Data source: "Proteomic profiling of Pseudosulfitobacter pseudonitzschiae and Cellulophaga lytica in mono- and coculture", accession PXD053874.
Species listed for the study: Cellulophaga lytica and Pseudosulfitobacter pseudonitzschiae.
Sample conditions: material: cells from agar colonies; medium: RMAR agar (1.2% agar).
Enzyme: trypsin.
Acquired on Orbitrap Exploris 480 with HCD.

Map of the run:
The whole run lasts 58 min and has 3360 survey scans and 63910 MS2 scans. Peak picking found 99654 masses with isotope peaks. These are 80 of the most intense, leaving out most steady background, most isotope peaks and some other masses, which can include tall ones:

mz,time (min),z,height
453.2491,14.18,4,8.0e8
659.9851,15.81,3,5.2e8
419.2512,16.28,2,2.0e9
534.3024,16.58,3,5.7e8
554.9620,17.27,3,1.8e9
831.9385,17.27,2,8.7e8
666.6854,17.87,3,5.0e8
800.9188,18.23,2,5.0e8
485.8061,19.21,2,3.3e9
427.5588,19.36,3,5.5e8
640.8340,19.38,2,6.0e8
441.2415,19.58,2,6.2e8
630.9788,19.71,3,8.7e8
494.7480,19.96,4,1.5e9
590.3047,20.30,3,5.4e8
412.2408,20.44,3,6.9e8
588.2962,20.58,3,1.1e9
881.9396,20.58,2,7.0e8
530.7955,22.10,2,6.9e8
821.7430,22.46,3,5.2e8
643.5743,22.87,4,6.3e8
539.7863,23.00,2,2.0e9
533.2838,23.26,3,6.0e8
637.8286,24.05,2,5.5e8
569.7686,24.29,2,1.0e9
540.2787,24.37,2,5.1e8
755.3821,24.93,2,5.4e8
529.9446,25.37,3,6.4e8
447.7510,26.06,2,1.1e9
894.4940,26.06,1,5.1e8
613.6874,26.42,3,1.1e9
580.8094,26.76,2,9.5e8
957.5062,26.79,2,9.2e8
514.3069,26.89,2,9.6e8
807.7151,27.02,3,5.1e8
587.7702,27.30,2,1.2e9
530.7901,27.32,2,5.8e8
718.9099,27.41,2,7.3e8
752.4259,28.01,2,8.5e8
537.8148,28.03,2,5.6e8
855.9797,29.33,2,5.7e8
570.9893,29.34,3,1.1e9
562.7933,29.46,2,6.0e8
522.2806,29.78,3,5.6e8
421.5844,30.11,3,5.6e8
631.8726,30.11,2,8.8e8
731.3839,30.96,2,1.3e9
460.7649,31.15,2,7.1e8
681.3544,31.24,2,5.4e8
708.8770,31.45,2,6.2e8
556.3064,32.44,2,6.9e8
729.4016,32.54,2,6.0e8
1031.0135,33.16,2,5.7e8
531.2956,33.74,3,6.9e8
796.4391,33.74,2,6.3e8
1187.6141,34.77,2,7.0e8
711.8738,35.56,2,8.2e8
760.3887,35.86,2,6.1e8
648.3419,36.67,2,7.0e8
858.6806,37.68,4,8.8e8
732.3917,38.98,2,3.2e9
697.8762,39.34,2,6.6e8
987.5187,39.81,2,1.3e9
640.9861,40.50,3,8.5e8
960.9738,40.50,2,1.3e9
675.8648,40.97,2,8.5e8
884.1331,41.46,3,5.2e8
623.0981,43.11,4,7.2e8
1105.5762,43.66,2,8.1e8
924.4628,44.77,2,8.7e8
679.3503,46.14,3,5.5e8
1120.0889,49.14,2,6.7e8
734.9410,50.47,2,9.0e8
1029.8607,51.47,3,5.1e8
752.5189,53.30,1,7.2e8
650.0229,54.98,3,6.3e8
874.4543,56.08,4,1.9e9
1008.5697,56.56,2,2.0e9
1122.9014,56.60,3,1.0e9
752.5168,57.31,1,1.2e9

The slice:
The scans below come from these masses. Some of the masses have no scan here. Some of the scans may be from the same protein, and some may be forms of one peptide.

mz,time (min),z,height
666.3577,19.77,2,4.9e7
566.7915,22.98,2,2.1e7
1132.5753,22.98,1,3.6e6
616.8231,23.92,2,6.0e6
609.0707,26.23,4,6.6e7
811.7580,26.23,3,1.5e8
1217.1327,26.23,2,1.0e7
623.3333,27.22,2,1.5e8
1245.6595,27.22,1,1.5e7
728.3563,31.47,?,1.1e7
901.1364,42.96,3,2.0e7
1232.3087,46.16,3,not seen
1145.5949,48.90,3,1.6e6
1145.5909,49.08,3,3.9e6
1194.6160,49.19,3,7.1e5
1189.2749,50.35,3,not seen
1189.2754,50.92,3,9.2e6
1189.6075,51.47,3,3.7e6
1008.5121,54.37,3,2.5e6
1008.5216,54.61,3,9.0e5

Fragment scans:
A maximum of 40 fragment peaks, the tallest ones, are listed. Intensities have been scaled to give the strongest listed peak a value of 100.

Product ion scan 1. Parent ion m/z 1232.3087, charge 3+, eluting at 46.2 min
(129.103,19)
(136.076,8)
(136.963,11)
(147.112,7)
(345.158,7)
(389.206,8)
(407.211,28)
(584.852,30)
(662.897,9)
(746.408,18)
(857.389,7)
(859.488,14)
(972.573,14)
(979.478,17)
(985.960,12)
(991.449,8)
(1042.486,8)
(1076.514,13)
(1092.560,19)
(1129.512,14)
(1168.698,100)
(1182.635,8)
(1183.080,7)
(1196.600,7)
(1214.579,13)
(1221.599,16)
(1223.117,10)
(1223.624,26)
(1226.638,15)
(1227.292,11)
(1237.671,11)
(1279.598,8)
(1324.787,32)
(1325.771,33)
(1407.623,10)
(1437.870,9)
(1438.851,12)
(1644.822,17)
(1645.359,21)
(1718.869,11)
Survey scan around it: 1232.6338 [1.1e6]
Best match: KMFPC[+71.0371]STLLEGEYGLNDLC[+71.0371]IGVPVILGKDGIEK isolated at M+1 (confidence 50%) / KMFPC[+71.0371]STLLEGEYGLN[+0.9840]DLC[+71.0371]IGVPVILGKDGIEK (confidence 30%)
Deamidation and a 13C precursor both add about 1 Da.
Ions assigned for the first candidate:
ion	m/z
y_1	147.11
y_7	746.41
y_8	859.49
y_9	972.57
y_11	1168.70
y_11++	584.85
y_13	1324.79
y_13++	662.90
y_14	1437.87
b_3	407.21
b_8	979.48
b_9	1092.56
b_10	1221.60
y_1-H2O	129.10
b_3-H2O	389.21
b_30-NH3++	1644.82
int. C[+71.0371]IG	345.16
immonium Y	136.08

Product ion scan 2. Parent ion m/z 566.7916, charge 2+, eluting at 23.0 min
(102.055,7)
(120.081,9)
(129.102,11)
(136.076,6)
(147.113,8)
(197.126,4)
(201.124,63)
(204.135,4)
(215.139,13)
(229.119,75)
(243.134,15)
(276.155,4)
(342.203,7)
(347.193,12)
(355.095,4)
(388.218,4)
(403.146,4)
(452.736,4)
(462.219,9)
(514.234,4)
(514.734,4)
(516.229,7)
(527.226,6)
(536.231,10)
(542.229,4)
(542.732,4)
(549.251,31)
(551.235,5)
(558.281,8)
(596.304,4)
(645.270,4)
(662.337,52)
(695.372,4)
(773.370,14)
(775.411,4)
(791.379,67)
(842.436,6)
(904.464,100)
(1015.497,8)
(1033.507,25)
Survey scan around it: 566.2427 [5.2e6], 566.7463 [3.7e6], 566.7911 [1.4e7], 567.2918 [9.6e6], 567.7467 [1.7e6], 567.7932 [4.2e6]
Best match: VEIELSDAEK (confidence 99%)
Ions assigned:
ion	m/z
y_1	147.11
y_2	276.16
y_3	347.19
y_4	462.22
y_5	549.25
y_6	662.34
y_7	791.38
y_8	904.46
y_8++	452.74
y_9	1033.51
b_2	229.12
b_3	342.20
y_1-H2O	129.10
y_7-H2O	773.37
y_9-H2O	1015.50
a_2	201.12
prec-NH3++	558.28
int. EI-CO	215.14
int. EI	243.13
int. SDAE	403.15
immonium E	102.06

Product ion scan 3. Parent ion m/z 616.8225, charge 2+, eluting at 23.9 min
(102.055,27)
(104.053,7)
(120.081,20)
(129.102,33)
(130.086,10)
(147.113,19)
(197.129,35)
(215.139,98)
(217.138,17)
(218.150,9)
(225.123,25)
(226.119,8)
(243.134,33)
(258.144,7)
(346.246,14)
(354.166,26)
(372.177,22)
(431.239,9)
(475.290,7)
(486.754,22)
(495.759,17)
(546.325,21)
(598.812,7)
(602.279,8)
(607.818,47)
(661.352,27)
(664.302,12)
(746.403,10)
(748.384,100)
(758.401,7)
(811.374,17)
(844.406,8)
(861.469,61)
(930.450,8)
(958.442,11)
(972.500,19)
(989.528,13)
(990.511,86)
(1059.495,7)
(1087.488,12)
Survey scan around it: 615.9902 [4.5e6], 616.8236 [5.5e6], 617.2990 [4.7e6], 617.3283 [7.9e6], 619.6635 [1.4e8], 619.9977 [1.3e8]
Best match: EIELSDAEKAK (confidence 99%)
Ions assigned:
ion	m/z
y_1	147.11
y_2	218.15
y_3	346.25
y_4	475.29
y_5	546.33
y_6	661.35
y_7	748.38
y_8	861.47
y_8++	431.24
y_9	990.51
y_9++	495.76
b_2	243.13
b_3	372.18
y_1-H2O	129.10
y_1-NH3	130.09
y_9-H2O	972.50
y_9-H2O++	486.75
b_2-H2O	225.12
b_3-H2O	354.17
a_1	102.06
a_2	215.14
prec-H2O++	607.82
int. EK	258.14

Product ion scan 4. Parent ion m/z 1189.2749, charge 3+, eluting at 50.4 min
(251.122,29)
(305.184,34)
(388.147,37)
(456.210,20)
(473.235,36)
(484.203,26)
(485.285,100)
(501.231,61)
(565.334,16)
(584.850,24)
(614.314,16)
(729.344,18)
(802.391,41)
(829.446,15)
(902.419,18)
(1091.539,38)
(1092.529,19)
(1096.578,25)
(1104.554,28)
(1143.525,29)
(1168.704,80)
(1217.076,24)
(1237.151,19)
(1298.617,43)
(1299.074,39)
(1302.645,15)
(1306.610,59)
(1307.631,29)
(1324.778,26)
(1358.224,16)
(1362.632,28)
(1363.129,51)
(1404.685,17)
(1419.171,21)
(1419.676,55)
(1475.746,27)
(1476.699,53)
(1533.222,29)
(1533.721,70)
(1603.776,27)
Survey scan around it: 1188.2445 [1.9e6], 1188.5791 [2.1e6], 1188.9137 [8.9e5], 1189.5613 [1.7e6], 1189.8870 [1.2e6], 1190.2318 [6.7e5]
Best match: MFPC[+71.0371]STLLEGEYGLNDLC[+71.0371]IGVPVILGKDGIEK (confidence 60%)
Ions assigned:
ion	m/z
y_11	1168.70
y_11++	584.85
y_13	1324.78
y_23++	1237.15
y_25++	1358.22
a_2	251.12

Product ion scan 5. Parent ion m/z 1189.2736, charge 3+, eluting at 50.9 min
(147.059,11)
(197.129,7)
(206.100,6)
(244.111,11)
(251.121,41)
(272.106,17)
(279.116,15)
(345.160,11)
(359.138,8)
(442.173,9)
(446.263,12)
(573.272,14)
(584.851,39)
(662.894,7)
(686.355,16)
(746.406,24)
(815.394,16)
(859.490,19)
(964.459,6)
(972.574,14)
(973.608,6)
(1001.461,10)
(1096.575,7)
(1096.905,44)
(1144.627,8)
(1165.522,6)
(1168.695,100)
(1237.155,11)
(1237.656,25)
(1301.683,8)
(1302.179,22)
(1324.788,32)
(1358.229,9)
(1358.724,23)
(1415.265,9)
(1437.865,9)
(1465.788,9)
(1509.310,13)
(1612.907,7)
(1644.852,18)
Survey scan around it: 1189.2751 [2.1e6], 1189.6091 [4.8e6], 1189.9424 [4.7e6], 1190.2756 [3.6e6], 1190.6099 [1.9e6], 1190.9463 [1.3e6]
Best match: MFPC[+71.0371]STLLEGEYGLNDLC[+71.0371]IGVPVILGKDGIEK (confidence 90%)
Ions assigned:
ion	m/z
y_4	446.26
y_7	746.41
y_8	859.49
y_9	972.57
y_11	1168.70
y_11++	584.85
y_13	1324.79
y_13++	662.89
y_14	1437.87
y_23++	1237.16
y_24++	1301.68
y_25++	1358.23
y_30+++	1096.58
b_2	279.12
b_8	964.46
a_2	251.12
int. VP	197.13
int. PC[+71.0371]-CO	244.11
int. PC[+71.0371]	272.11
int. C[+71.0371]IG	345.16
int. PC[+71.0371]S	359.14
int. PC[+71.0371]STL	573.27
int. PC[+71.0371]STLL	686.36
y_23++ 13C	1237.66
y_24++ 13C	1302.18
y_25++ 13C	1358.72

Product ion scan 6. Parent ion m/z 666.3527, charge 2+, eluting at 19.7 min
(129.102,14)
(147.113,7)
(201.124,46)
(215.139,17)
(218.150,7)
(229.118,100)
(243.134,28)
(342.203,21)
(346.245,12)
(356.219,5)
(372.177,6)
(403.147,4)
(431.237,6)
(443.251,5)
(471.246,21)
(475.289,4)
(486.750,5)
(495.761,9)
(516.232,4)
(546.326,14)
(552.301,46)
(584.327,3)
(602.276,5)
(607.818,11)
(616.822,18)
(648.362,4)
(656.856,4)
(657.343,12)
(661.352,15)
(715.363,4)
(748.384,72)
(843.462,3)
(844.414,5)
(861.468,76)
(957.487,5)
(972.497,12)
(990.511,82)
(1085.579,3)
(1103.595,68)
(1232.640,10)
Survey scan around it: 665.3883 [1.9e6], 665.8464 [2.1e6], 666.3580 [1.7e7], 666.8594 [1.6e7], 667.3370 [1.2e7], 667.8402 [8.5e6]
Compared with scan 3, this peptide measures about 99.06 Da heavier. Recurring here: scan 3's y_4, y_5, y_6, y_7, y_8, y_8++, y_9 and y_9++. Moved by the same mass: that scan's b_2 to 342.20 (b_3 here), b_3 to 471.25 (b_4 here).
Best match: VEIELSDAEKAK (confidence 90%)
Ions assigned:
ion	m/z
y_1	147.11
y_2	218.15
y_3	346.25
y_4	475.29
y_5	546.33
y_6	661.35
y_7	748.38
y_8	861.47
y_8++	431.24
y_9	990.51
y_9++	495.76
y_10	1103.60
y_10++	552.30
y_11	1232.64
y_11++	616.82
b_2	229.12
b_3	342.20
b_4	471.25
b_5	584.33
y_1-H2O	129.10
y_8-H2O	843.46
y_9-H2O	972.50
y_9-H2O++	486.75
y_10-H2O	1085.58
y_11-H2O++	607.82
a_2	201.12
a_4	443.25
int. EI-CO	215.14
int. EI	243.13
int. IEL	356.22
int. EIE	372.18
int. SDAE	403.15

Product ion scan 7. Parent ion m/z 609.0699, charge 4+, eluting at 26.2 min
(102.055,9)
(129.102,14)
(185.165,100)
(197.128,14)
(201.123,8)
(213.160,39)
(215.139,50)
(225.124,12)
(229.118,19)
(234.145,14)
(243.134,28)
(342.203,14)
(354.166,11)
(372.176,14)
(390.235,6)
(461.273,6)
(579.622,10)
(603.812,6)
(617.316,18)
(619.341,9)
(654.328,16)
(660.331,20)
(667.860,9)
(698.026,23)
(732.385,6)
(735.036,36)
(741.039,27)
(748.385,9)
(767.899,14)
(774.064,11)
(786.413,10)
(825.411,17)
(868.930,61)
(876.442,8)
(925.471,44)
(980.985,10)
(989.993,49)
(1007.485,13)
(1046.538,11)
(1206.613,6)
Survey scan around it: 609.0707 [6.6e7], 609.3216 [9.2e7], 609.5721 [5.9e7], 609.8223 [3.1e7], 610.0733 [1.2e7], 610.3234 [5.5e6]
Best match: IVEIELSDAEKAKMQESAAGVSK (confidence 99%)
Ions assigned:
ion	m/z
y_2	234.15
y_4	390.24
y_5	461.27
y_7	619.34
y_8	748.39
y_9	876.44
y_10	1007.49
y_12	1206.61
y_12++	603.81
y_13++	667.86
y_14++	732.39
y_15++	767.90
y_16++	825.41
y_17++	868.93
y_17+++	579.62
y_18++	925.47
y_18+++	617.32
y_19++	989.99
y_19+++	660.33
y_20++	1046.54
y_20+++	698.03
y_21+++	741.04
y_22+++	774.06
b_2	213.16
b_3	342.20
y_1-H2O	129.10
y_19-H2O++	980.99
a_2	185.17
int. LS	201.12
int. EI-CO	215.14
int. EI-H2O	225.12
int. VE	229.12
int. EI	243.13
int. EIE-H2O	354.17
int. EIE	372.18
immonium E	102.06

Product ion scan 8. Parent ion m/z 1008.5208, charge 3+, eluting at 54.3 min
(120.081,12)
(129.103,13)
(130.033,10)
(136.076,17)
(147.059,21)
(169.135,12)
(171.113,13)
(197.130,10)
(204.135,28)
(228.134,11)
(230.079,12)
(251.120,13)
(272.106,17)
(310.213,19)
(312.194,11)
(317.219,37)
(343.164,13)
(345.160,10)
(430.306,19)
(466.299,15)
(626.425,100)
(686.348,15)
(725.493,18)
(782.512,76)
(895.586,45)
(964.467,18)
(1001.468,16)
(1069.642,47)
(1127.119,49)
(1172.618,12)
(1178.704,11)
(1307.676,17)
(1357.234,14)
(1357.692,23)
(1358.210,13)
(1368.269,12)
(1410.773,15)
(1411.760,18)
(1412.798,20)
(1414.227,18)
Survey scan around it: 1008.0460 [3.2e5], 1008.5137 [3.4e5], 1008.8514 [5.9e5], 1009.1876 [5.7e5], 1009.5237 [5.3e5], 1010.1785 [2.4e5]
Compared with scan 5, this peptide measures about 542.26 Da lighter. Shared peaks include scan 5's b_8. Shifted by that mass: that scan's y_9 to 430.31 (y_4 here), y_11 to 626.43 (y_6 here), y_13 to 782.51 (y_8 here), y_14 to 895.59 (y_9 here).
Best match: MFPC[+71.0371]STLLEGEYGLNDLC[+71.0371]IGVPVILGK (confidence 90%)
Ions assigned:
ion	m/z
y_2	204.14
y_3	317.22
y_4	430.31
y_6	626.43
y_7	725.49
y_8	782.51
y_9	895.59
y_10	1069.64
b_8	964.47
y_1-H2O	129.10
a_2	251.12
int. VP-CO	169.14
int. GL	171.11
int. VP	197.13
int. LN	228.13
int. ND	230.08
int. PC[+71.0371]	272.11
int. PVI	310.21
int. LND	343.16
int. C[+71.0371]IG	345.16
immonium F	120.08
immonium Y	136.08

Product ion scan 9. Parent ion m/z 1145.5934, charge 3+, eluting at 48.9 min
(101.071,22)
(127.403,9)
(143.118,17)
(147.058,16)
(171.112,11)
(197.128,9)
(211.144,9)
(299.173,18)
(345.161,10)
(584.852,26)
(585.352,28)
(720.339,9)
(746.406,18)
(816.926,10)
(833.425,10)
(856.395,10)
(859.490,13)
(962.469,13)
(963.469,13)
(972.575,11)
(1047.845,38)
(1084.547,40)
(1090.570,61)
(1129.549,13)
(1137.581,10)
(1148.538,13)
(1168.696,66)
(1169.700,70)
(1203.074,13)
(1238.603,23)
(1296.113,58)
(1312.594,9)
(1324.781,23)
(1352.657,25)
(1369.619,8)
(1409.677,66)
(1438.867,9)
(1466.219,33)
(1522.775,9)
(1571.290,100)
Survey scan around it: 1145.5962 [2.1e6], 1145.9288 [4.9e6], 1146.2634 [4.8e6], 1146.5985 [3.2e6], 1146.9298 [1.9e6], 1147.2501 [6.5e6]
Against scan 5, this peptide measures about 131.04 Da lighter. The peaks in common include that scan's y_7, y_8, y_9, y_11, y_11++ and y_13. Shifted by that mass: that scan's b_8 to 833.43 (b_7 here).
Best match: FPC[+71.0371]STLLEGEYGLNDLC[+71.0371]IGVPVILGKDGIEK (confidence 90%)
Ions assigned:
ion	m/z
y_7	746.41
y_8	859.49
y_9	972.58
y_11	1168.70
y_11++	584.85
y_13	1324.78
b_6	720.34
b_7	833.43
b_8	962.47
b_10	1148.54
int. C[+71.0371]IG	345.16
y_11++ 13C	585.35
b_8 13C	963.47
y_11 13C	1169.70

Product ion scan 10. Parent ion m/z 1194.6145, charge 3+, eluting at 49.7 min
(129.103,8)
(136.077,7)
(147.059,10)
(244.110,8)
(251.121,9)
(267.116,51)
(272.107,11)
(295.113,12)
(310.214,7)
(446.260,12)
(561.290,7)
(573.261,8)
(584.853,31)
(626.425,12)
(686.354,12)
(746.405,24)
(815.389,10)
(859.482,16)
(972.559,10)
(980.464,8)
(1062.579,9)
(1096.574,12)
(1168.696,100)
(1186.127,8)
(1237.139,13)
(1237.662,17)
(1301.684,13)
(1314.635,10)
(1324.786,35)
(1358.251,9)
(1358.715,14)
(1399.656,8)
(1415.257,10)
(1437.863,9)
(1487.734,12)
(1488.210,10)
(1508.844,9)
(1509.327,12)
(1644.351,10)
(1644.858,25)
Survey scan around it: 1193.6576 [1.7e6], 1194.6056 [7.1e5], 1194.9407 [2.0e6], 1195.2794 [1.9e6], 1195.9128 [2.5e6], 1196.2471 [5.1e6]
Against scan 5, the neutral mass is about 16.02 Da heavier. Recurring here: scan 5's y_9, y_11, y_11++, y_13, y_14, y_23++, y_24++ and y_30+++. Moved by the same mass: scan 5's b_8 to 980.46.
Best match: M[+15.9949]FPC[+71.0371]STLLEGEYGLNDLC[+71.0371]IGVPVILGKDGIEK (confidence 90%)
Ions assigned:
ion	m/z
y_4	446.26
y_5	561.29
y_7	746.41
y_8	859.48
y_9	972.56
y_11	1168.70
y_11++	584.85
y_13	1324.79
y_14	1437.86
y_20++	1062.58
y_23++	1237.14
y_24++	1301.68
y_30++	1644.35
y_30+++	1096.57
b_2	295.11
b_8	980.46
y_1-H2O	129.10
a_2	267.12
int. PC[+71.0371]-CO	244.11
int. PC[+71.0371]	272.11
int. PVI	310.21
int. PC[+71.0371]STLL	686.35
immonium Y	136.08
y_30++ 13C	1644.86

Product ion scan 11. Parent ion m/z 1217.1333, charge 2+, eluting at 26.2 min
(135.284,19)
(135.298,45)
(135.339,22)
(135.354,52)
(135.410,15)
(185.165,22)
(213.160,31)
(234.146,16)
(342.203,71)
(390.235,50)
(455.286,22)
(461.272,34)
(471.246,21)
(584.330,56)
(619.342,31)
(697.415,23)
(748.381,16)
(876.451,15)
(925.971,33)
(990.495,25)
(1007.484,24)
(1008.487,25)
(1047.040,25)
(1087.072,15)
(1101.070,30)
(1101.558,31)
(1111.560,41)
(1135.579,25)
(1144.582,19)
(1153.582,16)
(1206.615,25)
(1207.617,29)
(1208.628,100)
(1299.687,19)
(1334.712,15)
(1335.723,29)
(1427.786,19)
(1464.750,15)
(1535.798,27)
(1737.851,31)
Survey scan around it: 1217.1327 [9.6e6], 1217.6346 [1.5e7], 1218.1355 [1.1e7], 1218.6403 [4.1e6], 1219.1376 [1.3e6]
Same neutral mass as scan 7, in a different charge state and at about the same time. Shared peaks include that scan's y_2, y_4, y_5, y_7, y_8, y_9, y_10 and y_12.
Best match: IVEIELSDAEKAKMQESAAGVSK (confidence 99%)
Ions assigned:
ion	m/z
y_2	234.15
y_4	390.24
y_5	461.27
y_7	619.34
y_8	748.38
y_9	876.45
y_10	1007.48
y_11	1135.58
y_12	1206.62
y_13	1334.71
b_2	213.16
b_3	342.20
b_4	455.29
b_5	584.33
b_6	697.42
a_2	185.17
prec-NH3++	1208.63
int. VEIE	471.25
y_10 13C	1008.49
y_12 13C	1207.62

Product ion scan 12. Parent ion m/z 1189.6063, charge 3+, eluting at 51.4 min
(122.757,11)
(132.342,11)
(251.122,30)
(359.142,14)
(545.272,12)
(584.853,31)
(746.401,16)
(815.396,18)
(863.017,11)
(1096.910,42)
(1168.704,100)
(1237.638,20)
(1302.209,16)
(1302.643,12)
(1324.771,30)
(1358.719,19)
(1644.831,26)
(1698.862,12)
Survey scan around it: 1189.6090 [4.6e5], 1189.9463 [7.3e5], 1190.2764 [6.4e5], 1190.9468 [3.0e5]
Against scan 5, this peptide measures about 1.00 Da heavier. The peaks in common include that scan's y_7, y_11, y_11++ and y_13. Shifted by that mass, divided by the ion's charge: scan 5's y_23++ to 1237.64, y_25++ to 1358.72.
Best match: MFPC[+71.0371]STLLEGEYGLN[+0.9840]DLC[+71.0371]IGVPVILGKDGIEK (confidence 50%)
Ions assigned:
ion	m/z
y_7	746.40
y_11	1168.70
y_11++	584.85
y_13	1324.77
y_16++	863.02
y_23++	1237.64
y_25++	1358.72
y_30++	1644.83
a_2	251.12

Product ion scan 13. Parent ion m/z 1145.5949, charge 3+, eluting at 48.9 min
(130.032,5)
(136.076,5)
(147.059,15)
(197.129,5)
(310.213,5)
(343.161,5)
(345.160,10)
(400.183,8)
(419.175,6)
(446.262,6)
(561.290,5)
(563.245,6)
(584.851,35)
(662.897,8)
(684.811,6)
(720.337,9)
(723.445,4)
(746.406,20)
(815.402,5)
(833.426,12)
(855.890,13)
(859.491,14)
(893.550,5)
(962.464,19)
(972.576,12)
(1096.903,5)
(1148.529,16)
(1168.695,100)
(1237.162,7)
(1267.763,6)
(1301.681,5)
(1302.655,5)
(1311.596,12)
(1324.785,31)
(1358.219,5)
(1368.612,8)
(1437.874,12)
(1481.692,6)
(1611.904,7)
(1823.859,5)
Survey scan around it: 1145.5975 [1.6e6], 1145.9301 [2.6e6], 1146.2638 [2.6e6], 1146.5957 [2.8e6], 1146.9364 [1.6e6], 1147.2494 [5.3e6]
Same precursor as scan 9 and at about the same time. Shared peaks include that scan's b_8, b_10, y_7, y_8, y_9, y_11, y_11++ and y_13.
Best match: FPC[+71.0371]STLLEGEYGLNDLC[+71.0371]IGVPVILGKDGIEK (confidence 80%) / PFC[+71.0371]STLLEGEYGLNDLC[+71.0371]IGVPVILGKDGIEK (confidence 10%)
The order of two neighbouring residues is in doubt.
Ions assigned for the first candidate:
ion	m/z
y_4	446.26
y_5	561.29
y_7	746.41
y_8	859.49
y_9	972.58
y_11	1168.70
y_11++	584.85
y_12	1267.76
y_13	1324.79
y_13++	662.90
y_14	1437.87
y_15	1611.90
y_23++	1237.16
y_24++	1301.68
y_25++	1358.22
b_3	419.18
b_6	720.34
b_7	833.43
b_8	962.46
b_10	1148.53
b_11	1311.60
b_12	1368.61
b_13	1481.69
b_16	1823.86
int. VP	197.13
int. PVI	310.21
int. LND	343.16
int. C[+71.0371]IG	345.16
int. GLND	400.18
immonium Y	136.08

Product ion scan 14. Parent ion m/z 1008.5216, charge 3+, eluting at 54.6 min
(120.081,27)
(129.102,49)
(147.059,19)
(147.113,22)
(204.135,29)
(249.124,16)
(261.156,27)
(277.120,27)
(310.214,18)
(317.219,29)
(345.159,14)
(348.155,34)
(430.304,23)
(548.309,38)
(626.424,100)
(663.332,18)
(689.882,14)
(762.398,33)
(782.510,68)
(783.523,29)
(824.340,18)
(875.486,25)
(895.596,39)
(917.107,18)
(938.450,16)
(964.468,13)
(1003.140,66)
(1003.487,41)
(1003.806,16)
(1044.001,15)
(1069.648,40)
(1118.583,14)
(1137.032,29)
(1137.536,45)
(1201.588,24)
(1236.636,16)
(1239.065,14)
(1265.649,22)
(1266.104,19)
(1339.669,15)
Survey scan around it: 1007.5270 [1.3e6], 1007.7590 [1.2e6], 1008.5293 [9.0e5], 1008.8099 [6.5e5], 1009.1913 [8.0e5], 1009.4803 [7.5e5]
Same precursor as scan 8 and at about the same time. The peaks in common include that scan's b_8, y_2, y_3, y_4, y_6, y_8, y_9 and y_10.
Best match: MFPC[+71.0371]STLLEGEYGLNDLC[+71.0371]IGVPVILGK (confidence 90%)
Ions assigned:
ion	m/z
y_1	147.11
y_2	204.14
y_3	317.22
y_4	430.30
y_6	626.42
y_8	782.51
y_9	895.60
y_10	1069.65
b_8	964.47
y_1-H2O	129.10
int. PVI	310.21
int. C[+71.0371]IG	345.16
immonium F	120.08
Probable co-eluting peptide: EFAFEKWSDFDEDLFDKIVDSSLNK/3 at m/z 1008.81, with y_2 261.16, b_2 277.12, b_3 348.16, y_5 548.31, y_6 663.33, y_7 762.40, y_8 875.49

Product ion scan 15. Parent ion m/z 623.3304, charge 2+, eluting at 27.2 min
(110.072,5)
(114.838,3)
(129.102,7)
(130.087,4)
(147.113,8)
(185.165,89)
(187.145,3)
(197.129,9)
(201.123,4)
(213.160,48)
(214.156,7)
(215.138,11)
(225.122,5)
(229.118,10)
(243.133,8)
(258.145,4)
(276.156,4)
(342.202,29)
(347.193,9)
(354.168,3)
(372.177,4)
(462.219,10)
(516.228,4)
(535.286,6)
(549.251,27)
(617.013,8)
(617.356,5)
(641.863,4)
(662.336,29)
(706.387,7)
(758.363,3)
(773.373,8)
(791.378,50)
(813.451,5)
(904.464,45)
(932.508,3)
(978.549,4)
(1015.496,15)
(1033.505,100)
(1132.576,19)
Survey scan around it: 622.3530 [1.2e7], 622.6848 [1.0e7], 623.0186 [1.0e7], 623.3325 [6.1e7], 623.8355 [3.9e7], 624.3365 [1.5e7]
Compared with scan 2, this peptide measures about 113.08 Da heavier. Recurring here: scan 2's y_2, y_3, y_4, y_5, y_6, y_7, y_8 and y_9. Shifted by that mass: scan 2's b_2 to 342.20 (b_3 here).
Best match: IVEIELSDAEK (confidence 90%)
Ions assigned:
ion	m/z
y_1	147.11
y_2	276.16
y_3	347.19
y_4	462.22
y_5	549.25
y_6	662.34
y_7	791.38
y_8	904.46
y_9	1033.51
y_10	1132.58
b_2	213.16
b_3	342.20
y_1-H2O	129.10
y_1-NH3	130.09
y_2-H2O	258.15
y_7-H2O	773.37
y_9-H2O	1015.50
a_2	185.17
int. LS	201.12
int. EI-CO	215.14
int. EI-H2O	225.12
int. VE	229.12
int. EI	243.13
int. EIE-H2O	354.17
int. EIE	372.18

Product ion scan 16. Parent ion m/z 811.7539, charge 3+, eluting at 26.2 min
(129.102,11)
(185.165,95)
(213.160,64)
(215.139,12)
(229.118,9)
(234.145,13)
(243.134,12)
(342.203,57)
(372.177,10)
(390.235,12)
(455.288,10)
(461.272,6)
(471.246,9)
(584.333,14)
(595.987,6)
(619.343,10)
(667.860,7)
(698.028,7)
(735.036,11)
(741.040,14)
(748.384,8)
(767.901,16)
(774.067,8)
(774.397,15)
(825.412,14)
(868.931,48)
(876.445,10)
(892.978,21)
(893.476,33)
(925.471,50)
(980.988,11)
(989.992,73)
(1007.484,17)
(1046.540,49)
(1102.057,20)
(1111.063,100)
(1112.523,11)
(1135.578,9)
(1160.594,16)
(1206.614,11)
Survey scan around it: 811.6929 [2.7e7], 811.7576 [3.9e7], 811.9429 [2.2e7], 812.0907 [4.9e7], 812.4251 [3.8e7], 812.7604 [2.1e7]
The same neutral mass as scan 7, in a different charge state and at about the same time. The peaks in common include that scan's y_16++, y_17++, y_18++, y_19++, y_20++, y_20+++, y_21+++ and y_22+++.
Best match: IVEIELSDAEKAKMQESAAGVSK (confidence 90%)
Ions assigned:
ion	m/z
y_2	234.15
y_4	390.24
y_5	461.27
y_7	619.34
y_8	748.38
y_9	876.45
y_10	1007.48
y_11	1135.58
y_12	1206.61
y_13++	667.86
y_15++	767.90
y_16++	825.41
y_17++	868.93
y_18++	925.47
y_19++	989.99
y_20++	1046.54
y_20+++	698.03
y_21++	1111.06
y_21+++	741.04
y_22++	1160.59
y_22+++	774.07
b_2	213.16
b_3	342.20
b_4	455.29
b_5	584.33
y_1-H2O	129.10
y_19-H2O++	980.99
y_21-H2O++	1102.06
a_2	185.17
int. EI-CO	215.14
int. VE	229.12
int. EI	243.13
int. EIE	372.18
int. VEIE	471.25
y_22+++ 13C	774.40

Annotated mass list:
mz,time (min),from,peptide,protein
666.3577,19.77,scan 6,VEIELSDAEKAK,mdh
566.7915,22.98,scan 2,VEIELSDAEK,mdh
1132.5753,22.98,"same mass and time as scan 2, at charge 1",VEIELSDAEK,mdh
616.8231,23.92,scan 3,EIELSDAEKAK,mdh
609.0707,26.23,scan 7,IVEIELSDAEKAKMQESAAGVSK,mdh
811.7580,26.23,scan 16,IVEIELSDAEKAKMQESAAGVSK,mdh
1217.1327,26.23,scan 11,IVEIELSDAEKAKMQESAAGVSK,mdh
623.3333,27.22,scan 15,IVEIELSDAEK,mdh
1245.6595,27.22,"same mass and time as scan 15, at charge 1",IVEIELSDAEK,mdh
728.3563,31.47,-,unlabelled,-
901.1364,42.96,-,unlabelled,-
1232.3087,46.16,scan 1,KMFPC[+71.0371]STLLEGEYGLNDLC[+71.0371]IGVPVILGKDGIEK isolated at M+1 (uncertain),"mdh, if the peptide is right"
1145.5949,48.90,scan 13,FPC[+71.0371]STLLEGEYGLNDLC[+71.0371]IGVPVILGKDGIEK (uncertain),"mdh, if the peptide is right"
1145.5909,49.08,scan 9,FPC[+71.0371]STLLEGEYGLNDLC[+71.0371]IGVPVILGKDGIEK,mdh
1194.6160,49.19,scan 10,M[+15.9949]FPC[+71.0371]STLLEGEYGLNDLC[+71.0371]IGVPVILGKDGIEK,mdh
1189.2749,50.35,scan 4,MFPC[+71.0371]STLLEGEYGLNDLC[+71.0371]IGVPVILGKDGIEK (uncertain),"mdh, if the peptide is right"
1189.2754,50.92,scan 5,MFPC[+71.0371]STLLEGEYGLNDLC[+71.0371]IGVPVILGKDGIEK,mdh
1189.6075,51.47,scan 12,MFPC[+71.0371]STLLEGEYGLN[+0.9840]DLC[+71.0371]IGVPVILGKDGIEK (uncertain),"mdh, if the peptide is right"
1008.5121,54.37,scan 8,MFPC[+71.0371]STLLEGEYGLNDLC[+71.0371]IGVPVILGK,mdh
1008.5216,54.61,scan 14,MFPC[+71.0371]STLLEGEYGLNDLC[+71.0371]IGVPVILGK,mdh

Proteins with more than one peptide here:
- Scans 2, 3, 5, 6, 7, 8, 9, 10, 11, 14, 15 and 16: 8 peptides of Malate dehydrogenase (mdh, F0RGC3). These scans cover residues 247-301 of its 308 residues. Scans 1, 4, 12 and 13 may belong here too.